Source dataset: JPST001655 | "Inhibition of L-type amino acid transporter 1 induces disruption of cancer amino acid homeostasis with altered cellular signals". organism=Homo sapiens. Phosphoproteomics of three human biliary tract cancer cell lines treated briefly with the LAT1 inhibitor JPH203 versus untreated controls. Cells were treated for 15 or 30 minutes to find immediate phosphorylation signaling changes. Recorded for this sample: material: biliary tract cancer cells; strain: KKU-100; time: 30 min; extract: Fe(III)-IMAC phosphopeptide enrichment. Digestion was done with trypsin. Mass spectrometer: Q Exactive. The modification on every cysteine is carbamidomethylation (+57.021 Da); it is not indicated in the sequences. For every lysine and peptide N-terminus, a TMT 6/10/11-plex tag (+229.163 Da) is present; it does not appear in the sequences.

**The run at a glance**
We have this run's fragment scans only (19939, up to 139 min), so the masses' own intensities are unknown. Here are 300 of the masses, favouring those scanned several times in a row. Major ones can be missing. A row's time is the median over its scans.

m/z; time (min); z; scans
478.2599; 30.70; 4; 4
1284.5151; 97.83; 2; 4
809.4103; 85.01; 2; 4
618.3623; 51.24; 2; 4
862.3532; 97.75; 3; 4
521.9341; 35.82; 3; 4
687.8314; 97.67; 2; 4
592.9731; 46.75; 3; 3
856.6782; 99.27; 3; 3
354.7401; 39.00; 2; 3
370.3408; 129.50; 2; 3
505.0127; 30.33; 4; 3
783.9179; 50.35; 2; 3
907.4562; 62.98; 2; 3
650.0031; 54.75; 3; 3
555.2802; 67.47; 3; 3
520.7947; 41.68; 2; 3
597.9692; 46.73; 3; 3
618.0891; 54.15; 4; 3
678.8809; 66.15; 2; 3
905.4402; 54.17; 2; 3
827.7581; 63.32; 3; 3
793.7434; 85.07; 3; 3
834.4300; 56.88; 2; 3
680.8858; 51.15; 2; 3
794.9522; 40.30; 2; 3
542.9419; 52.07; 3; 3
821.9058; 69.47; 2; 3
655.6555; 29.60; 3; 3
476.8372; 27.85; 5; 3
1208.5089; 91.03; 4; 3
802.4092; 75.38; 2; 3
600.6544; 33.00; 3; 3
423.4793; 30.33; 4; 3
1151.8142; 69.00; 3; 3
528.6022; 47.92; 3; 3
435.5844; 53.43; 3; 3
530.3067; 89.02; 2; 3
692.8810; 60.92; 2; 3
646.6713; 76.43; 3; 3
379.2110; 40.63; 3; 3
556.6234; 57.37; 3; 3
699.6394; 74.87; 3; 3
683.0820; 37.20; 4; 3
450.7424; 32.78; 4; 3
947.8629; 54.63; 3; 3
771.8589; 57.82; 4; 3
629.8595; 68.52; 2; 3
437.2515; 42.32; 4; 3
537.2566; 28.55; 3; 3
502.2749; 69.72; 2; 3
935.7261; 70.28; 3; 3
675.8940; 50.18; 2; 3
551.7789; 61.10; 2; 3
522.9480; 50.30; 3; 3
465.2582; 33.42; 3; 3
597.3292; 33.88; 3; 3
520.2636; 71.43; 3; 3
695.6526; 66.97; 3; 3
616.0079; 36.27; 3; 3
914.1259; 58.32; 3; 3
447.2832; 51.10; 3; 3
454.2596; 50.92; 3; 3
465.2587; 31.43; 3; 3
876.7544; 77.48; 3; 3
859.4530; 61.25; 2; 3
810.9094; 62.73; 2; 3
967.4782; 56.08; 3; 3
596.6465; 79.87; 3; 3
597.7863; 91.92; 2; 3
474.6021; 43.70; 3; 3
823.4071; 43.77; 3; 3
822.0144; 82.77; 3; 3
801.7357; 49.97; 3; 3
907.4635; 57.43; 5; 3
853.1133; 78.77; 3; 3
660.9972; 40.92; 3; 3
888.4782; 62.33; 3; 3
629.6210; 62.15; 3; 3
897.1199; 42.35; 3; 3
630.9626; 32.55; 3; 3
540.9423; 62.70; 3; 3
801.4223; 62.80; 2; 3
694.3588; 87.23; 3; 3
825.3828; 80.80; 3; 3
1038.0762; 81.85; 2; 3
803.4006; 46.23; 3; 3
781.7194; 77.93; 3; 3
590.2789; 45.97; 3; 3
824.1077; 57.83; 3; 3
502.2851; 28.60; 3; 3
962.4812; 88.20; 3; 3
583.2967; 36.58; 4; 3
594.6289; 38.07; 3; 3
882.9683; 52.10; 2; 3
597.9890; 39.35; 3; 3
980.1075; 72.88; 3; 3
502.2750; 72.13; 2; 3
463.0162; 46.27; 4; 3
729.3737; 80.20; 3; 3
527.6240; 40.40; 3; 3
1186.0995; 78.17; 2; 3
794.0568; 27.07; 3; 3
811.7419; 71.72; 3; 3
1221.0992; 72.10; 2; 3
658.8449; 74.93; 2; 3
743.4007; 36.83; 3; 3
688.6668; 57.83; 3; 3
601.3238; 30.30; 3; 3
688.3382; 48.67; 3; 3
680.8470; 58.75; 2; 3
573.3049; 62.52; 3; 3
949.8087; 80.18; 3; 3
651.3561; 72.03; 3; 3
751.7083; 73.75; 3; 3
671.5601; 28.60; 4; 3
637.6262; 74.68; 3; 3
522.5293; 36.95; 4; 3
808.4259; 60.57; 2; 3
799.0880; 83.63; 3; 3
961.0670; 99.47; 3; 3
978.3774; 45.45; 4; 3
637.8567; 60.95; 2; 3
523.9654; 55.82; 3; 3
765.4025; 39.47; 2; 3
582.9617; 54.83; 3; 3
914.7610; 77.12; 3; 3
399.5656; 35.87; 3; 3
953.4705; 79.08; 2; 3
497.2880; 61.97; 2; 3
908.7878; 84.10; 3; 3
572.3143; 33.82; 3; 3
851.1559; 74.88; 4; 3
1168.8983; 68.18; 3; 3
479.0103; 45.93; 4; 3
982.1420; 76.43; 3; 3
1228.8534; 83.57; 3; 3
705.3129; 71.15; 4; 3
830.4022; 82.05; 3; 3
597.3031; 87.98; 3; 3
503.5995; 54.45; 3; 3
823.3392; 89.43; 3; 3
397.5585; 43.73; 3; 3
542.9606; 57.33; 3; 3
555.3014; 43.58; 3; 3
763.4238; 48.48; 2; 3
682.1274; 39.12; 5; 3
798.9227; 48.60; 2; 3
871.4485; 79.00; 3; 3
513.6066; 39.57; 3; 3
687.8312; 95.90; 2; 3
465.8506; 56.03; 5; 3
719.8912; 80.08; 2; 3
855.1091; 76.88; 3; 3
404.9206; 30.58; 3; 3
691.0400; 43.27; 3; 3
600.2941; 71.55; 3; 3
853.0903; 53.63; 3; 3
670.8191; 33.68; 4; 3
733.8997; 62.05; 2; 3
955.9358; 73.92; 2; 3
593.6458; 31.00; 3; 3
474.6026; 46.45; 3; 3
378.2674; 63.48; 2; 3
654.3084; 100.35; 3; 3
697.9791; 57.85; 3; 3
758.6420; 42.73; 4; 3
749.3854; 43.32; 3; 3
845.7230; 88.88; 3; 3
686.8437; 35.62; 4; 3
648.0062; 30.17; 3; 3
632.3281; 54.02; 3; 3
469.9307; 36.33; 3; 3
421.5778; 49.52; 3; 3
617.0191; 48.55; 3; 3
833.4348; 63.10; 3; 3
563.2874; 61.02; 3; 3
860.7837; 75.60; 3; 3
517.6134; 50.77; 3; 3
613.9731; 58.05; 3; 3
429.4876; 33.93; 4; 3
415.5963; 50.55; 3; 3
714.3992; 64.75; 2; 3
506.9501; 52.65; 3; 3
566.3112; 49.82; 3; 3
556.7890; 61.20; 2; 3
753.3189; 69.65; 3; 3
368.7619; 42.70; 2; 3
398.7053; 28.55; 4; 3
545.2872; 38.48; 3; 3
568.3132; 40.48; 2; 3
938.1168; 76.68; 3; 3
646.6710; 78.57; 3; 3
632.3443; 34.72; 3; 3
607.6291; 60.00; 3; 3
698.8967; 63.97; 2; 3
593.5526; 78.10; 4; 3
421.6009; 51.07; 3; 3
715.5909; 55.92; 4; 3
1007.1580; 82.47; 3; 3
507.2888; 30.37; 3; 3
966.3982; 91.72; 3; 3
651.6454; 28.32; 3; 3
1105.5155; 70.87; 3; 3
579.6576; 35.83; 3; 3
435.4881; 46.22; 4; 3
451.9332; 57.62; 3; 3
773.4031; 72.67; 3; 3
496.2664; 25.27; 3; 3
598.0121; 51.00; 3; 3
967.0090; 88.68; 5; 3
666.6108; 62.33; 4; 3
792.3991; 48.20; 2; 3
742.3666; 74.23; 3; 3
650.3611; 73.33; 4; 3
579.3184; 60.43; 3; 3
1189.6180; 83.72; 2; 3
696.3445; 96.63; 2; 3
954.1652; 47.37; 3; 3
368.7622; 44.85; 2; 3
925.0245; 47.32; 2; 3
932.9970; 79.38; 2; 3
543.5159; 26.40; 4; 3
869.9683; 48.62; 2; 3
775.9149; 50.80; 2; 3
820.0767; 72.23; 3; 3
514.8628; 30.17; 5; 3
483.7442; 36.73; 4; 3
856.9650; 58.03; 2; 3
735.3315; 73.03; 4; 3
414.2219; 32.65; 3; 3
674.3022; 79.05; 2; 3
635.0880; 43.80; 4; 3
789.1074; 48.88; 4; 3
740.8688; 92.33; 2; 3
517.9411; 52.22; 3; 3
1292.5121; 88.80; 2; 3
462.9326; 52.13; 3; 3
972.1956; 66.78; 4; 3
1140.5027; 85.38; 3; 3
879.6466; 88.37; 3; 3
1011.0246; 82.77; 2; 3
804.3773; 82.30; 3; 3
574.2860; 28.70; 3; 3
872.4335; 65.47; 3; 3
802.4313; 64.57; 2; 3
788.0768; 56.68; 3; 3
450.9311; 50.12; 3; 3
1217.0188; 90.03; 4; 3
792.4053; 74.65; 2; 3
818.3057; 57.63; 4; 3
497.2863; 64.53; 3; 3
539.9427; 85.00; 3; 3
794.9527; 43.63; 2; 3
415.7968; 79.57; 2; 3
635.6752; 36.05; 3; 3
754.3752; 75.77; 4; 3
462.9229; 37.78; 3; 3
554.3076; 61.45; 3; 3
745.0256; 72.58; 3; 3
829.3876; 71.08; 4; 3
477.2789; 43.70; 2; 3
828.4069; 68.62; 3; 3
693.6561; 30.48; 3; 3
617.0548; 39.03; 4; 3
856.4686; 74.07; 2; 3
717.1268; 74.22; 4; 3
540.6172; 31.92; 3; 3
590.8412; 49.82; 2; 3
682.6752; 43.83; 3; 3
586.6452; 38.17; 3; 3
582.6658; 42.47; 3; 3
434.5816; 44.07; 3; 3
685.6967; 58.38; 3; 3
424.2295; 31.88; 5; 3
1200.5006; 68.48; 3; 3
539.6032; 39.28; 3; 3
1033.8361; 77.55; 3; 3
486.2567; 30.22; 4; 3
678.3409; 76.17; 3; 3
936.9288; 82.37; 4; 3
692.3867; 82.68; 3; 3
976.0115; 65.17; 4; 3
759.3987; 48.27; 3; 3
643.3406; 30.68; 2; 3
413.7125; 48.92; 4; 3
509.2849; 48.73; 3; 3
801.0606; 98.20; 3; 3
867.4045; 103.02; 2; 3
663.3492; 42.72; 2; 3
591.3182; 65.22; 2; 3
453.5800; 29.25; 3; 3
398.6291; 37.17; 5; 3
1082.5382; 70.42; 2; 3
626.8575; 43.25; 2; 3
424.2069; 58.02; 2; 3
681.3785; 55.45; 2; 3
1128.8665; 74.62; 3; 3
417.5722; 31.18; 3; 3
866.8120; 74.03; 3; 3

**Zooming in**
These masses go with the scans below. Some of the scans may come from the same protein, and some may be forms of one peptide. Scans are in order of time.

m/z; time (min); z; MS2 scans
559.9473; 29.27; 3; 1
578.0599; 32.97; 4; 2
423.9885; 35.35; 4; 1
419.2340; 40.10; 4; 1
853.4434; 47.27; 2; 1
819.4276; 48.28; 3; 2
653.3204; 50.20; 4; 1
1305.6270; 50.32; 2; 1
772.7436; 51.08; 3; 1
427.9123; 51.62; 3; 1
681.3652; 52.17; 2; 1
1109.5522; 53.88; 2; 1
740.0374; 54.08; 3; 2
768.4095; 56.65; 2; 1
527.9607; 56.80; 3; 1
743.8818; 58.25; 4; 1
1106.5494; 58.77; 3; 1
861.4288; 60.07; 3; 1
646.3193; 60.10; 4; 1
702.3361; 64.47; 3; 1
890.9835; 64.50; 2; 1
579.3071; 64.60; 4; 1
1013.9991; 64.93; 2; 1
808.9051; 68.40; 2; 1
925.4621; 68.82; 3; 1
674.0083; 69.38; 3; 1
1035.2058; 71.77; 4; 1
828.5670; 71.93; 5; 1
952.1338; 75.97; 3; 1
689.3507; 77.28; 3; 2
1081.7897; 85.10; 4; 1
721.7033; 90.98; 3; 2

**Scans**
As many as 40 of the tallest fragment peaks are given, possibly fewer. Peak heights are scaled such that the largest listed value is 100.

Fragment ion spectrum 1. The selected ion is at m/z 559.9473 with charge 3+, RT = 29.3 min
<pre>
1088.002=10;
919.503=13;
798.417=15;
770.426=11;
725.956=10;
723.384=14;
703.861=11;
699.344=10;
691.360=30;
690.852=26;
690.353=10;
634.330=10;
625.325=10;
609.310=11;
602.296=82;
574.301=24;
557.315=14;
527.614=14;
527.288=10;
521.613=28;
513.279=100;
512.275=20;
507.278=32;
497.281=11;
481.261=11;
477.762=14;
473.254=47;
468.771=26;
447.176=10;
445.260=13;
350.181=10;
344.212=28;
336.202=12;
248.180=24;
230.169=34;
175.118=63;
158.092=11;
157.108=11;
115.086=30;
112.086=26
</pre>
First choice: NEEPVRS[Phospho]PERR (99%)
Peaks accounted for: b3 602.296; y1 175.118; b2 473.254; intact tag 230.169; b1 344.212; imm(R-NH3) 112.086; a3 574.301; b7-H3PO4++ 512.275; b5 798.417; b6++ 477.762; y4 557.315; a2 445.260; y1-H2O 157.108; y1-NH3 158.092; a5 770.426; b4 699.344; parent-H3PO4+++ 527.288; b9-H3PO4++ 625.325

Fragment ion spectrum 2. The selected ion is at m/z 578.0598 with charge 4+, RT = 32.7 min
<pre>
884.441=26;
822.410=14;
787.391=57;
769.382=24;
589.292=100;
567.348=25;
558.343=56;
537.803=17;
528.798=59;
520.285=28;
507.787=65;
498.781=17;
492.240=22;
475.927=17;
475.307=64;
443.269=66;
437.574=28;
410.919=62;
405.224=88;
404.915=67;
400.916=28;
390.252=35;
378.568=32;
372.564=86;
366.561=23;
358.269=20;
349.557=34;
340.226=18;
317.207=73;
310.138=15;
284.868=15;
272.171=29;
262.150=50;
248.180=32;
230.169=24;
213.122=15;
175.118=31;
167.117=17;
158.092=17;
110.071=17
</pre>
First choice: RKHS[Phospho]PSPPPPTPTESR (98%)
Peaks accounted for: y5 589.292; b4-H3PO4++ 475.307; y7 787.391; y2 262.150; y1 175.118; y8 884.441; b6-H3PO4++ 567.348; intact tag 230.169; y7-H2O 769.382; y4 492.240; imm(H) 110.071; b8+++ 475.927; y1-NH3 158.092

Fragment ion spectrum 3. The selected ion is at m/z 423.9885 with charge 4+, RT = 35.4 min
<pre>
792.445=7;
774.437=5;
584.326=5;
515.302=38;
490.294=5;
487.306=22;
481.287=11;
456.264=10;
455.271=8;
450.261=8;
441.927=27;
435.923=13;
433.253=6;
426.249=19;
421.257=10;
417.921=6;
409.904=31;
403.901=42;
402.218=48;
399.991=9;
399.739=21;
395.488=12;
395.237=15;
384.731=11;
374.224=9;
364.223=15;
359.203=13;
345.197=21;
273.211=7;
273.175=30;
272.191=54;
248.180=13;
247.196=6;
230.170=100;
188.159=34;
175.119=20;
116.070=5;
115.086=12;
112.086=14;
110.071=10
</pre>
First choice: no peptide assigned

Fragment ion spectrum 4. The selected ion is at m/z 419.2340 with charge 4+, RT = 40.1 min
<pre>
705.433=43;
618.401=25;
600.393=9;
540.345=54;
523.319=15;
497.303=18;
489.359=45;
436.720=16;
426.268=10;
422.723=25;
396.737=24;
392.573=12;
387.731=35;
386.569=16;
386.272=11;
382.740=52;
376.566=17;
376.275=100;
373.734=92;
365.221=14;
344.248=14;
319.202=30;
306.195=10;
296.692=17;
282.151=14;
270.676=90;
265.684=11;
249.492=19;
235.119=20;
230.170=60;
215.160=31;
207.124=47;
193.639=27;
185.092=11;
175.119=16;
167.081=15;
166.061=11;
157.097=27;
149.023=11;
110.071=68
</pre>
First choice: RAT[Phospho]PHPSELK (99%)
Peaks accounted for: y1 376.275; b3-H3PO4++ 270.676; imm(H) 110.071; intact tag 230.170; b3-H3PO4 540.345; internal PH-CO 207.124; y2 489.359; y4 705.433; b5-H3PO4++ 387.731; b4-H3PO4++ 319.202; internal PS-CO 157.097; b1++ 193.639; y3 618.401; internal PH 235.119; b5++ 436.720; internal PS-H2O 167.081; internal PS 185.092; b1 386.272; y3-H2O 600.393

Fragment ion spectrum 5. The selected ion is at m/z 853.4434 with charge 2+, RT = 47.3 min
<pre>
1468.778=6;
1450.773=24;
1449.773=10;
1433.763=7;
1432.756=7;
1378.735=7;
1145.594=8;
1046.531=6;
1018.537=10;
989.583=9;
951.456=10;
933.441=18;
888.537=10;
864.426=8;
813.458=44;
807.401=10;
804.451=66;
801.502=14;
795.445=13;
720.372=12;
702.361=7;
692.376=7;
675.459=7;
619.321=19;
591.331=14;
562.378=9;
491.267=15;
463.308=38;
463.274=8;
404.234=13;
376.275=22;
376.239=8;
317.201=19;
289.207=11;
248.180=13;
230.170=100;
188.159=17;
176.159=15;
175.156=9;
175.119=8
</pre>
First choice: SSSQTSGS[Phospho]LVSK (99%)
Peaks accounted for: intact tag 230.170; parent-H3PO4++ 804.451; y2 463.308; y1 376.275; b1 317.201; b4 619.321; b8-H3PO4 933.441; b3 491.267; y6-H3PO4 801.502; a4 591.331; b2 404.234; b5 720.372; a1 289.207; y7-H3PO4 888.537; b6 807.401; y8-H3PO4 989.583; y3 562.378; a3 463.274; b10-H3PO4 1145.594; b7 864.426; a2 376.239; y4 675.459; b5-H2O 702.361; a5 692.376; b9-H3PO4 1046.531

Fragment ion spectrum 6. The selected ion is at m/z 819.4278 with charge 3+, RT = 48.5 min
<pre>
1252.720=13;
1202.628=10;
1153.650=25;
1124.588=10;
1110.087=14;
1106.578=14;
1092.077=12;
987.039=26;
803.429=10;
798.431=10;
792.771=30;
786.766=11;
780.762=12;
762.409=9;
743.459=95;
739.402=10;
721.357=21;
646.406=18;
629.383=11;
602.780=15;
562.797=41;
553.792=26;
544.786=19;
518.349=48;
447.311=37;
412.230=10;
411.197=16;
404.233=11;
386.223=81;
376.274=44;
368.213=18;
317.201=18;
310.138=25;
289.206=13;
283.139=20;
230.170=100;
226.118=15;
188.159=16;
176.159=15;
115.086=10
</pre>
First choice: SS[Phospho]PSARPPDVPGQQPQAAK (60%) or SSPS[Phospho]ARPPDVPGQQPQAAK (35%)
Peaks accounted for (first sequence): intact tag 230.170; y5 743.459; b2-H3PO4 386.223; y3 518.349; y1 376.274; y2 447.311; y17++ 987.039; b9-H3PO4++ 553.792; internal PPD 310.138; y9 1153.650; internal PGQ 283.139; y4 646.406; b1 317.201; internal PGQQ 411.197; internal QP 226.118; b9++ 602.780; b9-H3PO4 1106.578; a1 289.206; y10 1252.720; parent-H3PO4+++ 786.766; y4-NH3 629.383; internal PSAR 412.230

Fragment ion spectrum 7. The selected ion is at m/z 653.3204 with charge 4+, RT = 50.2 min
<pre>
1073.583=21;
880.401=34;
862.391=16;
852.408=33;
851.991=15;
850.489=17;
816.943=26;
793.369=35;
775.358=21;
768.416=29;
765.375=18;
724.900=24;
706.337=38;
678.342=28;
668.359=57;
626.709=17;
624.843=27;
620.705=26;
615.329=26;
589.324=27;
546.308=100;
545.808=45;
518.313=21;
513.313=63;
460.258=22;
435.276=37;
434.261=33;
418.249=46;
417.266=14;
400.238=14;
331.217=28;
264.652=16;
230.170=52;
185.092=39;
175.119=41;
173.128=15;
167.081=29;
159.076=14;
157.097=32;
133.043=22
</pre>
First choice: TSQCSSPSLSASPGS[Phospho]PTRPQIR (95%)
Peaks accounted for: b3 546.308; y4 513.313; y13-H3PO4++ 668.359; intact tag 230.170; b2 418.249; y10-H3PO4++ 545.808; y1 175.119; internal SP 185.092; b4 706.337; b5 793.369; b6 880.401; y7++ 434.261; a6 852.408; internal SP-CO 157.097; y15-H3PO4++ 768.416; internal SP-H2O 167.081; a4 678.342; b1 331.217; y11-H3PO4++ 589.324; y12-H3PO4++ 624.843; y16-H3PO4++ 816.943; y14-H3PO4++ 724.900; imm(C(cam)) 133.043; a3 518.313; b5-H2O 775.358; y14-NH3++ 765.375; y7-NH3 850.489; b6-H2O 862.391; internal SA 159.076; b2-H2O 400.238

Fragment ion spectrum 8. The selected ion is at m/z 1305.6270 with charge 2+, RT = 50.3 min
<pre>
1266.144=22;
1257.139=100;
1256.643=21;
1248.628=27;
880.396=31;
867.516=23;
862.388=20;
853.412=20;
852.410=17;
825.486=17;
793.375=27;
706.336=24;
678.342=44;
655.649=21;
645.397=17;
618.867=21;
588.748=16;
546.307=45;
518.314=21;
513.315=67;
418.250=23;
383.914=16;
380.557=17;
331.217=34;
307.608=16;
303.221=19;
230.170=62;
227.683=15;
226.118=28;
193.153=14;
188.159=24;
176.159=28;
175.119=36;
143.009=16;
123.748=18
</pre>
The same neutral mass as scan 7, at another charge and at about the same time. The peaks in common include that scan's b1, b2, b3, b4, b5, b6, y1 and y4.
First choice: TSQCSSPSLSASPGS[Phospho]PTRPQIR (65%) or TSQCSSPSLSAS[Phospho]PGSPTRPQIR (15%)
Peaks accounted for (first sequence): y4 513.315; intact tag 230.170; b3 546.307; a4 678.342; y1 175.119; b1 331.217; b6 880.396; internal PQ 226.118; b5 793.375; b4 706.336; b2 418.250; y7 867.516; a3 518.314; parent-H3PO4++ 1256.643; b6-H2O 862.388; a1 303.221; a6 852.410

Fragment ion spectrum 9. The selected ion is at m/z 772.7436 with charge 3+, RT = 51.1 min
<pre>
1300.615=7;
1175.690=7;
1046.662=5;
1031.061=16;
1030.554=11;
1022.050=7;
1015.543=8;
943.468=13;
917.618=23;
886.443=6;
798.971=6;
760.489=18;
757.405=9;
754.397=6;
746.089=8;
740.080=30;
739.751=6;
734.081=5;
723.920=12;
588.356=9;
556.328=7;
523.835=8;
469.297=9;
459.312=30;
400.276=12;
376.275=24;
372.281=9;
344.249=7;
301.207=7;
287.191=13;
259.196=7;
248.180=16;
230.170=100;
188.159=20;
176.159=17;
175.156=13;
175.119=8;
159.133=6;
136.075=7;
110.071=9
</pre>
First choice: GIS[Phospho]SSNEGVEEPSKK isolated at M+1 (70%) or GISS[Phospho]SNEGVEEPSKK isolated at M+1 (20%) or GISSS[Phospho]NEGVEEPSKK isolated at M+1 (10%)
Peaks accounted for (first sequence): intact tag 230.170; y4++ 459.312; parent-H3PO4+++ iso1 740.080; y1 376.275; y4 917.618; b1 287.191; b8-H3PO4 943.468; b2 400.276; a2 372.281; b6-H3PO4 757.405; y6++ 588.356; b3-H3PO4 469.297; y5++ 523.835; b11-H3PO4 1300.615; b4-H3PO4 556.328; a1 259.196; b7-H3PO4 886.443; parent-H3PO4+++ 739.751; y5 1046.662

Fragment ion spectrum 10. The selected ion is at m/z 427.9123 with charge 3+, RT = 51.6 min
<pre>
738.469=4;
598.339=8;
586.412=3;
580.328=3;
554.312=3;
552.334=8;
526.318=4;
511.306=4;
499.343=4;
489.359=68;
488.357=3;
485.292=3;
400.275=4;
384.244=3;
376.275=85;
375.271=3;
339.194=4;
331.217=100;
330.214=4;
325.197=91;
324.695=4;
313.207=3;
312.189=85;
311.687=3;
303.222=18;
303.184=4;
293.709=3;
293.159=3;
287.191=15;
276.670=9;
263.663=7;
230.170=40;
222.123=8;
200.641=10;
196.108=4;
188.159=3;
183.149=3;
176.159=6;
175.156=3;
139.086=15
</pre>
First choice: TPTS[Phospho]PIK (65%) or TPTS[Phospho]PLK (20%) or TPT[Phospho]SPLK (10%)
Peaks accounted for (first sequence): b1 331.217; y1 376.275; y2 489.359; intact tag 230.170; a1 303.222; b4-H3PO4 598.339; b3-H2O 511.306; a2 400.275; y3 586.412; y3++ 293.709

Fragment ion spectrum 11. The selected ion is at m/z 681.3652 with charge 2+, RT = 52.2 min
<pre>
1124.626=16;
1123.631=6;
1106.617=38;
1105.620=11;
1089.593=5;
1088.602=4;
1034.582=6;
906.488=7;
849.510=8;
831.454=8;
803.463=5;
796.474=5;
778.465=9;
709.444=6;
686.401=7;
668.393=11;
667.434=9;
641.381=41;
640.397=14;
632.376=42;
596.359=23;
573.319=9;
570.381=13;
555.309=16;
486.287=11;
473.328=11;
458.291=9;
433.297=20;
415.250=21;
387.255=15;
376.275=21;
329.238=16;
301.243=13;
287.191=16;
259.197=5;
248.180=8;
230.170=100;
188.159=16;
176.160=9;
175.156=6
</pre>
First choice: GQAS[Phospho]LYGK (99%)
Peaks accounted for: intact tag 230.170; parent-H3PO4++ 632.376; y3 596.359; y1 376.275; b2 415.250; y2 433.297; b4-H3PO4 555.309; b1 287.191; a2 387.255; b3 486.287; b5-H3PO4 668.393; a3 458.291; y5-H3PO4 778.465; b6-H3PO4 831.454; y6-H3PO4 849.510; y4 709.444; a1 259.197

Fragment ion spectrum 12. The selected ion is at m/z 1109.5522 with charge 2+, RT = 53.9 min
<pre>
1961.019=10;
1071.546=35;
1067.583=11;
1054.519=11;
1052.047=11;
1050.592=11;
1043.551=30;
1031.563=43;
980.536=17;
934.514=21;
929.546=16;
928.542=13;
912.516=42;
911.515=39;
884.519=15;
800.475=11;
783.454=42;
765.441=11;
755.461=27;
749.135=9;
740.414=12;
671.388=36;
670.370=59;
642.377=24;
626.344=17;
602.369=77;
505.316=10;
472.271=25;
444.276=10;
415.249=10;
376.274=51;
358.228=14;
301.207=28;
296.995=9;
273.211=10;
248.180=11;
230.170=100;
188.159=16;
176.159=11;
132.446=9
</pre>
First choice: AGGGPTLQCPPPSS[Phospho]PEK (95%)
Peaks accounted for: intact tag 230.170; y3 602.369; b6 670.370; y1 376.274; b8 iso1 912.516; b7 783.454; b8 911.515; y4-H3PO4 671.388; b9 1071.546; a9 1043.551; b1 301.207; a7 755.461; b4 472.271; a6 642.377; b2 358.228; b9-NH3 1054.519; b7-H2O 765.441; a1 273.211; a4 444.276; b3 415.249; y2 505.316

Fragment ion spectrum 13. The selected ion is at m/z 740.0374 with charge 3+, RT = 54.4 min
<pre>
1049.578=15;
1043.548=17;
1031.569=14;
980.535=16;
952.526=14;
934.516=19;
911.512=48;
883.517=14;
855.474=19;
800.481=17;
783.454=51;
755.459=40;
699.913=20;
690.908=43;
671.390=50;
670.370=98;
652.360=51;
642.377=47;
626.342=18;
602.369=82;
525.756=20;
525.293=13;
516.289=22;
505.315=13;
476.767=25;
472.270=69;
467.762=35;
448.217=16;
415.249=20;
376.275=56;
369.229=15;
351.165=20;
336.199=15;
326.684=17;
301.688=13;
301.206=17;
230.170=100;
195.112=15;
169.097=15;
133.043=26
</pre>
Same neutral mass as scan 12, at another charge and at about the same time. Recurring here: scan 12's b3, b4, b6, b7, b8, y1, y2 and y3.
First choice: AGGGPTLQCPPPSS[Phospho]PEK (95%)
Peaks accounted for: intact tag 230.170; b6 670.370; y3 602.369; b4 472.270; y1 376.275; b6-H2O 652.360; b7 783.454; y4-H3PO4 671.390; b8 911.512; a6 642.377; a7 755.459; imm(C(cam)) 133.043; y7-H3PO4++ 476.767; y7++ 525.756; b3 415.249; y6-H3PO4 855.474; b1 301.206; internal PP 195.112; y4-H3PO4++ 336.199; y8-H3PO4 1049.578; a8 883.517; y7-H3PO4 952.526; y2 505.315; y3++ 301.688; y8-H3PO4++ 525.293

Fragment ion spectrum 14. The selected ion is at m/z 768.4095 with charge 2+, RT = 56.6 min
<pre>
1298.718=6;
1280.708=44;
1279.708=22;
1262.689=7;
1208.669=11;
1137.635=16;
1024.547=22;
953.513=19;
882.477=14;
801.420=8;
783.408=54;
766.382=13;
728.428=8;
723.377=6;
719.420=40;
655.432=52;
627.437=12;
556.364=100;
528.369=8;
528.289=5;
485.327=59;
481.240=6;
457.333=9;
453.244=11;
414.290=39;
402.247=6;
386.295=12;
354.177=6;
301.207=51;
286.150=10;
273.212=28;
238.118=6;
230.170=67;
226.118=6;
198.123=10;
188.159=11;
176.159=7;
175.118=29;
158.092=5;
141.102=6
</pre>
First choice: ALAAVPSAGS[Phospho]VQR (80%) or ALAAVPS[Phospho]AGSVQR (20%)
Peaks accounted for (first sequence): b4 556.364; intact tag 230.170; b3 485.327; y8-H3PO4 783.408; b5 655.432; b1 301.207; parent-H3PO4++ 719.420; b2 414.290; y1 175.118; a1 273.212; y11-H3PO4 1024.547; y10-H3PO4 953.513; y12-H3PO4 1137.635; y9-H3PO4 882.477; a2 386.295; a5 627.437; y2-NH3 286.150; a3 457.333; a4 528.369; y3 402.247; y1-NH3 158.092; y5-H3PO4 528.289

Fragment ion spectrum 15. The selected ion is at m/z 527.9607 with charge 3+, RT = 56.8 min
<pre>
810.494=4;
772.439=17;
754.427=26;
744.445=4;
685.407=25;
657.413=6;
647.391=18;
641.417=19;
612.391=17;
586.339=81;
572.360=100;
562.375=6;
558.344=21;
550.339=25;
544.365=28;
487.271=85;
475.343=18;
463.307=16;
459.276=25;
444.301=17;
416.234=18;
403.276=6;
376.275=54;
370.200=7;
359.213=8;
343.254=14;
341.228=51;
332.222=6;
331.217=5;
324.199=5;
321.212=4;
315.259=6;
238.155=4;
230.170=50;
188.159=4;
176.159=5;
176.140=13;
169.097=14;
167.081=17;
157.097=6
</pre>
First choice: EGAVVSAPS[Phospho]VK (99%)
Peaks accounted for: b3 487.271; b4 586.339; y1 376.275; intact tag 230.170; y3-H3PO4 544.365; b6-H2O 754.427; b5 685.407; a3 459.276; a4 558.344; y4-H3PO4 641.417; y2 475.343; b2 416.234; b6 772.439; internal AP 169.097; b1 359.213; y4++ 370.200; a5 657.413; a1 331.217; a6 744.445; y4-H3PO4++ 321.212

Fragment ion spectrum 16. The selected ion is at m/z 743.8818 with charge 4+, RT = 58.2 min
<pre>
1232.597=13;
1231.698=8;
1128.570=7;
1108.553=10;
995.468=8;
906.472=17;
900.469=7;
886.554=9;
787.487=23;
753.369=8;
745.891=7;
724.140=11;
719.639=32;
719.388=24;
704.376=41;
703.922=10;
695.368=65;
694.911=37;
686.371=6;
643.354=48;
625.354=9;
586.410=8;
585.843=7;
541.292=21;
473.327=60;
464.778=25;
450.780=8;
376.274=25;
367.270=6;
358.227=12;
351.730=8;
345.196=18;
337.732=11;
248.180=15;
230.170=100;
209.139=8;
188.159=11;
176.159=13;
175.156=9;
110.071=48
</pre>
First choice: DKPEIEDVGS[Phospho]DEEEEKK (99%)
Peaks accounted for: intact tag 230.170; b7++ 643.354; parent-H3PO4++++ iso1 719.639; y1 376.274; b4++ 464.778; parent-H3PO4++++ 719.388; b1 345.196; y6++ 625.354; y6-H2O 1231.698; b2++ 351.730; b6++ 585.843; y9-H3PO4++ 745.891; y2++ 367.270

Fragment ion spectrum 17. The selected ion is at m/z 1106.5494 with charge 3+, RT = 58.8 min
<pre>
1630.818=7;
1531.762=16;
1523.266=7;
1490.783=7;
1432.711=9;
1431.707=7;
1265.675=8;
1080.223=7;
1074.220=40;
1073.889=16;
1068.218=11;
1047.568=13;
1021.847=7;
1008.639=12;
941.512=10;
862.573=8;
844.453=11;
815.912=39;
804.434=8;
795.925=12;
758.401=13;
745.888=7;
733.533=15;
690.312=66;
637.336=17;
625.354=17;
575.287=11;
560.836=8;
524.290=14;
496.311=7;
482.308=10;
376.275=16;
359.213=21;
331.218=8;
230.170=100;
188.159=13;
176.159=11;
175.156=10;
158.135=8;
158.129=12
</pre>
Against scan 16, the neutral mass is about 345.13 Da heavier. Shared peaks include scan 16's y1 and y6++. Moved by the same mass, divided by the ion's charge: that scan's b1 to 690.312 (b4 here), b2++ to 524.290 (b5++ here), b4++ to 637.336 (b7++ here), b6++ to 758.401 (b9++ here), b7++ to 815.912 (b10++ here).
First choice: ESEDKPEIEDVGS[Phospho]DEEEEKK (99%)
Peaks accounted for: intact tag 230.170; b4 690.312; parent-H3PO4+++ iso1 1074.220; b10++ 815.912; b1 359.213; b7++ 637.336; y6++ 625.354; parent-H3PO4+++ 1073.889; y1 376.275; y2 733.533; b5++ 524.290; b9++ 758.401; b5 1047.568; b3 575.287; a1 331.218; y3 862.573; y16-H3PO4++ 1265.675; y5++ 560.836; y4++ 496.311; y9-H3PO4 1490.783; b10 1630.818; y9-H3PO4++ 745.888

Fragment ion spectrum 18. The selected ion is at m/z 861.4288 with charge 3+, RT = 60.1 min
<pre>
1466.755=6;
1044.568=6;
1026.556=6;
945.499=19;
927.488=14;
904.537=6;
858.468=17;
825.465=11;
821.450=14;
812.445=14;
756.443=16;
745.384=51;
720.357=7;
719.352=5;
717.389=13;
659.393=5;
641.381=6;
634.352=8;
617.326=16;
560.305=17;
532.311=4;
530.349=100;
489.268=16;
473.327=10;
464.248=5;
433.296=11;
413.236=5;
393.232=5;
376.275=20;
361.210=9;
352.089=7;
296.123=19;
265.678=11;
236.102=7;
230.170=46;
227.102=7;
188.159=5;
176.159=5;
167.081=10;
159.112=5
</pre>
First choice: MQAGQISVQSSEPSS[Phospho]PEPGK (85%)
Peaks accounted for: y3 530.349; b5 745.384; intact tag 230.170; y1 376.275; b7 945.499; b3 560.305; b6 858.468; y5 756.443; b4 617.326; b2 489.268; b7-H2O 927.488; a5 717.389; y3++ 265.678; y6-H3PO4 825.465; y2 433.296; b1 361.210; internal PSS[Phospho] 352.089; internal EP 227.102; y4-H2O 641.381; b8-H2O 1026.556; b8 1044.568; y4 659.393; y6-H3PO4++ 413.236; a3 532.311

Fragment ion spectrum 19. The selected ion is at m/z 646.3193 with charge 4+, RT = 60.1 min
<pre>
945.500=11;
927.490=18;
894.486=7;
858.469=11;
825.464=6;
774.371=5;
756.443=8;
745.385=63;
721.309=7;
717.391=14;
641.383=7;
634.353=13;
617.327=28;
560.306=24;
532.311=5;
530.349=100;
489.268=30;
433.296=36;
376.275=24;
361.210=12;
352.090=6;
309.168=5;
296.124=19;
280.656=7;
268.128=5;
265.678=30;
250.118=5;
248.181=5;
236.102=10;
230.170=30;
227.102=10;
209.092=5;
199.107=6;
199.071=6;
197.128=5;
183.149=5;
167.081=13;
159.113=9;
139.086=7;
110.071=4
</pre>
Same neutral mass as scan 18, in a different charge state and at about the same time. Recurring here: scan 18's b5, b6, b7, y1, y2, y3, y3++ and y5.
First choice: MQAGQISVQSSEPSS[Phospho]PEPGK (80%) or MQAGQISVQSSEPS[Phospho]SPEPGK (5%) or MQAGQISVQSS[Phospho]EPSSPEPGK (5%) or MQAGQISVQS[Phospho]SEPSSPEPGK (5%)
Peaks accounted for (first sequence): y3 530.349; b5 745.385; y2 433.296; y3++ 265.678; b2 489.268; intact tag 230.170; b4 617.327; y1 376.275; b3 560.306; b7-H2O 927.490; a5 717.391; b1 361.210; b7 945.500; b6 858.469; internal EP 227.102; y5 756.443; y4-H2O 641.383; internal EP-CO 199.107; internal PSS[Phospho] 352.090; y6-H3PO4 825.464; a3 532.311; internal EP-H2O 209.092

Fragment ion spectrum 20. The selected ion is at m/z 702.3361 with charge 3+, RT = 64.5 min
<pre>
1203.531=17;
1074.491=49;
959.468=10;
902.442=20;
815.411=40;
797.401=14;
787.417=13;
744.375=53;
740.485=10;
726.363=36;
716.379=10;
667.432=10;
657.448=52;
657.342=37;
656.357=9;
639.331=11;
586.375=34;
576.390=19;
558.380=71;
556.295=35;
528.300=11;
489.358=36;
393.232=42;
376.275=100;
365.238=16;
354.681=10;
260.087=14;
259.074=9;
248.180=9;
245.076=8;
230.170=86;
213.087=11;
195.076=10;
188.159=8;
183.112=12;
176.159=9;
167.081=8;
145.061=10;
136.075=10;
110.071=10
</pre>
First choice: YYTSASGDEM[Oxidation]VS[Phospho]LK (99%)
Peaks accounted for: y1 376.275; intact tag 230.170; y3-H3PO4 558.380; b4 744.375; y4-H3PO4 657.448; b8 1074.491; b1 393.232; b5 815.411; b3 657.342; y2 489.358; b4-H2O 726.363; b2 556.295; b6 902.442; b9 1203.531; a1 365.238; b5-H2O 797.401; internal SGD 260.087; a5 787.417; b3-H2O 639.331; a2 528.300; b7 959.468; internal SG 145.061; imm(Y) 136.075; a4 716.379; y3 656.357; internal DE 245.076

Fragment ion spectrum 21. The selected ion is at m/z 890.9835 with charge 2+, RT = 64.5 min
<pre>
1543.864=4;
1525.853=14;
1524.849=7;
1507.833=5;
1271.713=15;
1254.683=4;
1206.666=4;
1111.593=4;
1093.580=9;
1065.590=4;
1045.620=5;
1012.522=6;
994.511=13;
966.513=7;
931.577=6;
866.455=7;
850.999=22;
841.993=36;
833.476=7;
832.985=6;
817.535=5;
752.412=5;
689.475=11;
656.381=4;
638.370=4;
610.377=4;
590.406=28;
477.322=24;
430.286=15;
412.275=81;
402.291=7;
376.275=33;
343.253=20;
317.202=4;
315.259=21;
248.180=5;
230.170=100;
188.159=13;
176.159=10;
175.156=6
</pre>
First choice: LS[Phospho]PENNQVLTK (99%)
Peaks accounted for: intact tag 230.170; b2-H3PO4 412.275; parent-H3PO4++ 841.993; y1 376.275; y3 590.406; y2 477.322; a1 315.259; b1 343.253; y9 1271.713; b7-H3PO4 994.511; y4 689.475; b8-H3PO4 1093.580; b6-H3PO4 866.455; y6 931.577; y7 1045.620; y5 817.535; b5-H3PO4 752.412; b4-H3PO4 638.370; y9-NH3 1254.683; b9-H3PO4 1206.666

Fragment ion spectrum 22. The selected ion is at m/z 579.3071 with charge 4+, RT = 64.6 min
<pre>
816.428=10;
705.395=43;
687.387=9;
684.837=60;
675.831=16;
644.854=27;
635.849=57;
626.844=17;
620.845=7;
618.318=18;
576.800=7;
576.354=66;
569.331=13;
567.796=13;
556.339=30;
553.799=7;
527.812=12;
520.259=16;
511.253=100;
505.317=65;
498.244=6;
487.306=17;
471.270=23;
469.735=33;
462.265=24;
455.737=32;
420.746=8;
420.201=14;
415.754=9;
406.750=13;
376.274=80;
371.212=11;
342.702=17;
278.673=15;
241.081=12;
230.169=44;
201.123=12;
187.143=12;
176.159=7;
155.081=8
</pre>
First choice: RST[Phospho]QGVTLTDLQEAEK (55%) or RS[Phospho]TQGVTLTDLQEAEK (40%)
Peaks accounted for (first sequence): b7-H2O++ 511.253; y1 376.274; y3 576.354; y2 505.317; b10++ 684.837; b10-H3PO4++ 635.849; intact tag 230.169; y4 705.395; b6++ 469.735; b3-H3PO4 556.339; b7-H3PO4++ 471.270; b9-H2O++ 618.318; b4-H3PO4++ 342.702; y2-H2O 487.306; b7++ 520.259; b10-H2O++ 675.831; b3-H3PO4++ 278.673; b5++ 420.201; b8-H2O++ 567.796; internal VT 201.123; b8-H3PO4++ 527.812; b5-H3PO4++ 371.212; y5-NH3 816.428; y4-H2O 687.387; b6-H3PO4++ 420.746; b8++ 576.800

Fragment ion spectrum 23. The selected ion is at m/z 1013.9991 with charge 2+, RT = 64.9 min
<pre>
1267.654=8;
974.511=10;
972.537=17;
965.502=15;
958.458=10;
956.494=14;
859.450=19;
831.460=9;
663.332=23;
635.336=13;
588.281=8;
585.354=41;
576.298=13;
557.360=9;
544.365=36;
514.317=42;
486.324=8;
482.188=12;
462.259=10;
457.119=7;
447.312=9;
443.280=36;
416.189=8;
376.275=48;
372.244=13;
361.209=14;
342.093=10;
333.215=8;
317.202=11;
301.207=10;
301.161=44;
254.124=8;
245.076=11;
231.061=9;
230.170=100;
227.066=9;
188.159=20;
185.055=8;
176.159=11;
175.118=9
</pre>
First choice: MTNSPVLPVGS[Phospho]TTNGSR (35%) or MTNSPVLPVGST[Phospho]TNGSR (20%) or MTNSPVLPVGSTT[Phospho]NGSR (15%) or MTNSPVLPVGSTTNGS[Phospho]R (15%)
Peaks accounted for (first sequence): intact tag 230.170; y3-H2O 301.161; b4 663.332; b6 859.450; b7 972.537; b1 361.209; a4 635.336; b3 576.298; b2 462.259; y1 175.118; a6 831.460; y4-NH3 416.189; a1 333.215

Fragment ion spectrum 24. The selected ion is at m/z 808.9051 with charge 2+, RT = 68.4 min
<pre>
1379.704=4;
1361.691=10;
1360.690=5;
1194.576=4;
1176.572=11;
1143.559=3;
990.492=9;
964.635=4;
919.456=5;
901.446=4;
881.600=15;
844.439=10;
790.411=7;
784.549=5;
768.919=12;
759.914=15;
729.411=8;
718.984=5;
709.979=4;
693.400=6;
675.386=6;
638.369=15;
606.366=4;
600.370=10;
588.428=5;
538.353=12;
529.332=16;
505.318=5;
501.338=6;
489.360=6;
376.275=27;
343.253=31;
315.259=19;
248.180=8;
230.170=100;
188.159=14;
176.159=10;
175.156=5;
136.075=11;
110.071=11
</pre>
First choice: LWAEDS[Phospho]TEK (95%)
Peaks accounted for: intact tag 230.170; b1 343.253; y1 376.275; a1 315.259; b2 529.332; parent-H3PO4++ 759.914; y8-H3PO4 1176.572; b5 844.439; b3 600.370; y7-H3PO4 990.492; b4 729.411; y5-H3PO4 790.411; y4-H3PO4 675.386; a2 501.338; y2 505.318; y6-H3PO4 919.456; y3 606.366; b8-H3PO4 1143.559

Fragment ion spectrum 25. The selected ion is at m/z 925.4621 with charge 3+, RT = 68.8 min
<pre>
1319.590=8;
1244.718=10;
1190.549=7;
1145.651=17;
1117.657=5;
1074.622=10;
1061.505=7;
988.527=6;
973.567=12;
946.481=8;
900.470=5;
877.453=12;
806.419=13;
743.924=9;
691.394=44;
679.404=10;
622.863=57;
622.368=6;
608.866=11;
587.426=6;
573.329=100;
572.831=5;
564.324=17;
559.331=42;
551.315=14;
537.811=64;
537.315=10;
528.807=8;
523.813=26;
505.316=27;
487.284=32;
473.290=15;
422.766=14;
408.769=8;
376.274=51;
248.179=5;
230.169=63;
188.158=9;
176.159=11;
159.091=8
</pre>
First choice: KQEETAVLEEDS[Phospho]ADWEK (99%)
Peaks accounted for: b6++ 573.329; b5++ 537.811; intact tag 230.169; b7++ 622.863; y1 376.274; y3 691.394; b4++ 487.284; y2 505.316; b6 1145.651; b6-H2O++ 564.324; b3++ 422.766; y4 806.419; y5 877.453; b4 973.567; b7 1244.718; b8++ 679.404; b5 1074.622; b9++ 743.924; imm(W) 159.091; b5-H2O++ 528.807; y6-H3PO4 946.481; y9-H3PO4 1319.590; y7-H3PO4 1061.505; y8-H3PO4 1190.549; b1 587.426; a6 1117.657; b12-H3PO4++ 900.470

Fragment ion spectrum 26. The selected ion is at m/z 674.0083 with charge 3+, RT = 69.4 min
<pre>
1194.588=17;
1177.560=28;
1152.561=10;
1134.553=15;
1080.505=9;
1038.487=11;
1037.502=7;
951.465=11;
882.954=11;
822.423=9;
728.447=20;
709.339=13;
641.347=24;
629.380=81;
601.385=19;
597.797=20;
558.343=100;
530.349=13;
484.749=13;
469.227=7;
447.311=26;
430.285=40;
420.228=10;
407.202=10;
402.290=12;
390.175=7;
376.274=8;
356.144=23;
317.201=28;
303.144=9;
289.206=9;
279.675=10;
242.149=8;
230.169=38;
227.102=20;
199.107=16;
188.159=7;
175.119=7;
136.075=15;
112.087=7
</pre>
First choice: SLQAVPEEIYRYS[Phospho]R (99%)
Peaks accounted for: b3 558.343; b4 629.380; b2 430.285; intact tag 230.169; b1 317.201; parent-H3PO4+++ 641.347; internal PEE 356.144; internal PE 227.102; b5 728.447; y9-H3PO4++ 597.797; a4 601.385; y9-H3PO4 1194.588; internal PE-CO 199.107; imm(Y) 136.075; a3 530.349; y7-H3PO4++ 484.749; a2 402.290; y3-H3PO4 407.202; y6-H3PO4++ 420.228; a1 289.206; internal LQ 242.149; y1 175.119; internal PEEI 469.227; imm(R-NH3) 112.087

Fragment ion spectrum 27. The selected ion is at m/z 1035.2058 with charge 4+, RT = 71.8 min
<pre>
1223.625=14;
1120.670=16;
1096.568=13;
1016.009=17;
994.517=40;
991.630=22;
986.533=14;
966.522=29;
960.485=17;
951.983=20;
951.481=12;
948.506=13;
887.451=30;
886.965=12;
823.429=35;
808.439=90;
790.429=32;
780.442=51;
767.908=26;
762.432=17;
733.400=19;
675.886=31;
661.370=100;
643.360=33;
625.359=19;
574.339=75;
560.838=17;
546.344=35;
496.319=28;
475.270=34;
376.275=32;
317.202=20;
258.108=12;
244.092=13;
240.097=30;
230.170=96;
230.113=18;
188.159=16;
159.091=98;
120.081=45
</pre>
First choice: STGVSFWTQDS[Phospho]DENEQEQQS[Phospho]DTEEGSNKK (90%) or STGVSFWT[Phospho]QDSDENEQEQQS[Phospho]DTEEGSNKK (5%)
Peaks accounted for (first sequence): b5 661.370; imm(W) 159.091; intact tag 230.170; b6 808.439; b4 574.339; a6 780.442; imm(F) 120.081; b7 994.517; a4 546.344; b3 475.270; b5-H2O 643.360; b6-H2O 790.429; y1 376.275; y8++ 675.886; internal EQ-H2O 240.097; a7 966.522; y5++ 496.319; y10-H3PO4++ 767.908; y5 991.630; b1 317.202; y9++ 733.400; y7++ 625.359; internal TQ 230.113; y13-H3PO4++ 960.485; y6++ 560.838; y6 1120.670; b9 1223.625; internal QD 244.092; internal EQ 258.108

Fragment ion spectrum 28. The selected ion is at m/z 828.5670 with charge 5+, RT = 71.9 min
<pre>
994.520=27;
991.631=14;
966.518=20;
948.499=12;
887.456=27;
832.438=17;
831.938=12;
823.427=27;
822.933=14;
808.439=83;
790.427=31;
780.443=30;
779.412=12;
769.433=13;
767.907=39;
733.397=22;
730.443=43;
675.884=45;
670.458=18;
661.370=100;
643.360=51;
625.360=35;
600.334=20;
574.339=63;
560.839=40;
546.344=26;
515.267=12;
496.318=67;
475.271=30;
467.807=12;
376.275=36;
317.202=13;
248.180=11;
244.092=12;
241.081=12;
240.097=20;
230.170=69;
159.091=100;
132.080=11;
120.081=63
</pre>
First choice: STGVSFWTQDS[Phospho]DENEQEQQS[Phospho]DTEEGSNKK isolated at M+1 (45%) or STGVSFWT[Phospho]QDSDENEQEQQS[Phospho]DTEEGSNKK isolated at M+1 (35%) or STGVSFWTQDS[Phospho]DEN[Deamidated]EQEQQS[Phospho]DTEEGSNKK (5%)
Peaks accounted for (first sequence): imm(W) 159.091; b5 661.370; b6 808.439; intact tag 230.170; y5++ 496.318; b4 574.339; imm(F) 120.081; b5-H2O 643.360; y8++ 675.884; y6++ 560.839; y10-H3PO4++ 767.907; y1 376.275; y7++ 625.360; b6-H2O 790.427; b3 475.271; a6 780.443; b7 994.520; a4 546.344; y9++ 733.397; a7 966.518; y11-H3PO4++ iso1 832.438; y5 991.631; b1 317.202; internal QD 244.092; y4++ 467.807; y11-H3PO4++ 831.938

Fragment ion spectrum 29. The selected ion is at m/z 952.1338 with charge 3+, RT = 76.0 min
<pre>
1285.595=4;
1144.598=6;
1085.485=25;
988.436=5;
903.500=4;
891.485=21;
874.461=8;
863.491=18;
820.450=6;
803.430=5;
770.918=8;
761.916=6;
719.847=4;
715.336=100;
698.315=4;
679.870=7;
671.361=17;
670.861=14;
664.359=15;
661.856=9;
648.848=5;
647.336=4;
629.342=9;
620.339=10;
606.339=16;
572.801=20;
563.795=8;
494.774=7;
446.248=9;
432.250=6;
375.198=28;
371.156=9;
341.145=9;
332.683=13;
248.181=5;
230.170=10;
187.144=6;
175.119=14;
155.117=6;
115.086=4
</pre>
First choice: RYDVGAPSS[Phospho]ITISLPGTDPQDAER (75%) or RYDVGAPS[Phospho]SITISLPGTDPQDAER (20%)
Peaks accounted for (first sequence): y6 715.336; y3 375.198; y10 1085.485; b6 891.485; b9-H3PO4++ 572.801; a6 863.491; b3 664.359; y1 175.119; b3++ 332.683; intact tag 230.170; internal PGTD 371.156; b6++ 446.248; internal DPQ 341.145; b10-H3PO4++ 629.342; b6-NH3 874.461; b11-H3PO4++ 679.870; b7++ 494.774; b9-H3PO4 1144.598; b5 820.450; b5-NH3 803.430; y9 988.436; y12 1285.595; b11-H2O++ 719.847; y6-NH3 698.315; b3-NH3 647.336

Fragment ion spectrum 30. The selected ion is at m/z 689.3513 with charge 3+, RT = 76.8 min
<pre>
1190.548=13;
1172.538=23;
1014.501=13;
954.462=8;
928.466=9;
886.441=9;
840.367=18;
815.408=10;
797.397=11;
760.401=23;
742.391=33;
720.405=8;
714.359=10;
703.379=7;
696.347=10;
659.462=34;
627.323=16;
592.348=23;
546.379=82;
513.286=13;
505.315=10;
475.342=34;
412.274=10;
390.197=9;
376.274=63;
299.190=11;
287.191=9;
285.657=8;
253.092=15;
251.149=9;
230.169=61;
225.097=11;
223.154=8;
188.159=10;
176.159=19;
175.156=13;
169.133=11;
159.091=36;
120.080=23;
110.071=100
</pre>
First choice: S[Phospho]LTNDWEDHLAVK (90%) or SLT[Phospho]NDWEDHLAVK (10%)
Peaks accounted for (first sequence): imm(H) 110.071; y3 546.379; y1 376.274; intact tag 230.169; imm(W) 159.091; y2 475.342; y4 659.462; b5-H3PO4 742.391; b8-H3PO4 1172.538; b5 840.367; internal DH 253.092; internal DH-CO 225.097; b2-H3PO4 412.274; internal HL 251.149; b6-H3PO4 928.466; internal HL-CO 223.154

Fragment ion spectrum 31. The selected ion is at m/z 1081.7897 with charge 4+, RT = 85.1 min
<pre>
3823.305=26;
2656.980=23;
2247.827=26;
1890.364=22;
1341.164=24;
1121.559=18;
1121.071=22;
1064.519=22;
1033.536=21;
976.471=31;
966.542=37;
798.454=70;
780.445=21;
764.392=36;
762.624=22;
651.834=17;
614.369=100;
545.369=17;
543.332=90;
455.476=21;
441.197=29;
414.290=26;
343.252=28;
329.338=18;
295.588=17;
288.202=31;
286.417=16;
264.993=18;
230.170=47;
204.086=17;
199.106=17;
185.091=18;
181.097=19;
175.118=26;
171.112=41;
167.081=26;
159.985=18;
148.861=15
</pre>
First choice: LAEAPSPAPTPSPTPVEDLGPQTSTSPGRLS[Phospho]PDFAEELR (25%) or LAEAPSPAPT[Phospho]PSPTPVEDLGPQTSTSPGRLSPDFAEELR (15%) or LAEAPSPAPTPS[Phospho]PTPVEDLGPQTSTSPGRLSPDFAEELR (15%) or LAEAPSPAPTPSPTPVEDLGPQTSTS[Phospho]PGRLSPDFAEELR (10%)
Peaks accounted for (first sequence): b4 614.369; b3 543.332; b6 798.454; intact tag 230.170; internal LG 171.112; b8 966.542; y6 764.392; y8 976.471; y2 288.202; internal PVED 441.197; b1 343.252; y1 175.118; b2 414.290; internal PS-H2O 167.081; b6-H2O 780.445; internal PT-H2O 181.097; internal PS 185.091; internal PT 199.106

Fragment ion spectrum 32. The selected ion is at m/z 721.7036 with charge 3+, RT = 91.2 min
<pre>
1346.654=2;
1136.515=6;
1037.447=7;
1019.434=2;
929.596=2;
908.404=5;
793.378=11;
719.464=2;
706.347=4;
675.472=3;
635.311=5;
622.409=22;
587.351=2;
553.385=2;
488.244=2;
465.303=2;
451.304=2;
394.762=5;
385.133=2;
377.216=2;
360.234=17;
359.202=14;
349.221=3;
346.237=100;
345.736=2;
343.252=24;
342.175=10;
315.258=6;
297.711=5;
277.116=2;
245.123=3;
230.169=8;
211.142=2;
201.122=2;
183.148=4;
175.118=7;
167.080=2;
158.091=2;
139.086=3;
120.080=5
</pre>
First choice: LPLS[Phospho]PPLVEDSAFEPSR (99%)
Peaks accounted for: b1 343.252; b4-H3PO4 622.409; y3 359.202; y7 793.378; y3-NH3 342.175; intact tag 230.169; y9 1037.447; y1 175.118; y10 1136.515; a1 315.258; imm(F) 120.080; y8 908.404; y5 635.311; internal PL-CO 183.148; y6 706.347; y2-NH3 245.123; b7-H3PO4 929.596; y4 488.244; y9-H2O 1019.434; b5-H3PO4 719.464; b3 553.385; y1-NH3 158.091; internal FE 277.116; y12 1346.654; internal PL 211.142

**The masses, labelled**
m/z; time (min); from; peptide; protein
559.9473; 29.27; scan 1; NEEPVRS[Phospho]PERR; SMARCC1
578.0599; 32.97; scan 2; RKHS[Phospho]PSPPPPTPTESR; SMARCC1
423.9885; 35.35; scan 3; not assigned; -
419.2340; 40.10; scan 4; RAT[Phospho]PHPSELK; SCRIB
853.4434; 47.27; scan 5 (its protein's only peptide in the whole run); SSSQTSGS[Phospho]LVSK; CDKN2AIP (rests on one peptide)
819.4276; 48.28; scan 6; SS[Phospho]PSARPPDVPGQQPQAAK (site uncertain); ZFP91
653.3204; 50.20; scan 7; TSQCSSPSLSASPGS[Phospho]PTRPQIR; ZEB1
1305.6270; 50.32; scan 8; TSQCSSPSLSASPGS[Phospho]PTRPQIR (uncertain); ZEB1, if the peptide is right
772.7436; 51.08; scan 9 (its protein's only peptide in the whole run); GIS[Phospho]SSNEGVEEPSKK isolated at M+1 (site uncertain); CDKN2AIP (rests on one peptide)
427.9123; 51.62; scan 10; TPTS[Phospho]PIK (site uncertain); PPP1R12A (or a close relative)
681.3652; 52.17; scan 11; GQAS[Phospho]LYGK; SMARCC1
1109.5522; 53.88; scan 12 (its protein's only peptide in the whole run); AGGGPTLQCPPPSS[Phospho]PEK; MBOAT7 (rests on one peptide)
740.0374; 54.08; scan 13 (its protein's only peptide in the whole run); AGGGPTLQCPPPSS[Phospho]PEK; MBOAT7 (rests on one peptide)
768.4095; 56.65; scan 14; ALAAVPSAGS[Phospho]VQR (site uncertain); SCRIB
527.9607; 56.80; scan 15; EGAVVSAPS[Phospho]VK; SCRIB
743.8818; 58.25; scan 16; DKPEIEDVGS[Phospho]DEEEEKK; HSP90AA1 (or a close relative)
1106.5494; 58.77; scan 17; ESEDKPEIEDVGS[Phospho]DEEEEKK; HSP90AA1
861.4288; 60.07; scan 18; MQAGQISVQSSEPSS[Phospho]PEPGK; ZEB1
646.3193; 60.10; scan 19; MQAGQISVQSSEPSS[Phospho]PEPGK (site uncertain); ZEB1
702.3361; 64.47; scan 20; YYTSASGDEM[Oxidation]VS[Phospho]LK; HSP90AA1
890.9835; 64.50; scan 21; LS[Phospho]PENNQVLTK; TAF12
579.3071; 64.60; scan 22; RST[Phospho]QGVTLTDLQEAEK (site uncertain); PPP1R12A
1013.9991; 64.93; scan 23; MTNSPVLPVGS[Phospho]TTNGSR (site uncertain); ZEB1
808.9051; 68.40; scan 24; LWAEDS[Phospho]TEK; PPP1R12A
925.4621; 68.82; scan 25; KQEETAVLEEDS[Phospho]ADWEK; SYAP1
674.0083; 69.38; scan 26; SLQAVPEEIYRYS[Phospho]R; SCRIB
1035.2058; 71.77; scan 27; STGVSFWTQDS[Phospho]DENEQEQQS[Phospho]DTEEGSNKK (site uncertain); PPP1R12A
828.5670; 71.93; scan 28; STGVSFWTQDS[Phospho]DENEQEQQS[Phospho]DTEEGSNKK isolated at M+1 (modification uncertain); PPP1R12A
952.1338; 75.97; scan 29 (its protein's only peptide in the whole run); RYDVGAPSS[Phospho]ITISLPGTDPQDAER (site uncertain); TMEM115 (rests on one peptide)
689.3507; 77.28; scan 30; S[Phospho]LTNDWEDHLAVK (site uncertain); HSP90AA1 (or a close relative)
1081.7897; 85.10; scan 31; LAEAPSPAPTPSPTPVEDLGPQTSTSPGRLS[Phospho]PDFAEELR (only a guess); a variant or close relative of SCRIB, if the peptide is right
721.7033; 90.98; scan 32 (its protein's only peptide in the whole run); LPLS[Phospho]PPLVEDSAFEPSR; MOCS2 (rests on one peptide)

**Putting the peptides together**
- Scans 1, 2 and 11: 3 peptides of SWI/SNF complex subunit SMARCC1 (SMARCC1, Q92922). These scans cover residues 304-314, 325-340 and 347-354 of its 1105 residues.
- Scans 4, 14, 15 and 26: 4 peptides of Protein scribble homolog (SCRIB, Q14160). These scans cover residues 23-36, 473-482, 695-705 and 1270-1282 of its 1655 residues. Scan 31 may belong here too.
- Scans 5 and 9: 2 peptides of CDKN2A-interacting protein (CDKN2AIP, Q9NXV6). These scans cover residues 129-143 and 375-386 of its 580 residues.
- Scans 7, 18, 19 and 23: 3 peptides of Zinc finger E-box-binding homeobox 1 (ZEB1, P37275). These scans cover residues 308-329, 632-651 and 683-699 of its 1124 residues. Scan 8 may belong here too.
- Scans 10, 22, 24, 27 and 28: 4 peptides of Protein phosphatase 1 regulatory subunit 12A (PPP1R12A, O14974). These scans cover residues 406-412, 613-621, 694-709 and 852-880 of its 1030 residues. 1 of the peptides could also come from a close relative.
- Scans 16, 17, 20 and 30: 4 peptides of Heat shock protein HSP 90-alpha (HSP90AA1, P07900). These scans cover residues 251-270, 315-327 and 465-478 of its 732 residues. 2 of the peptides could also come from a close relative.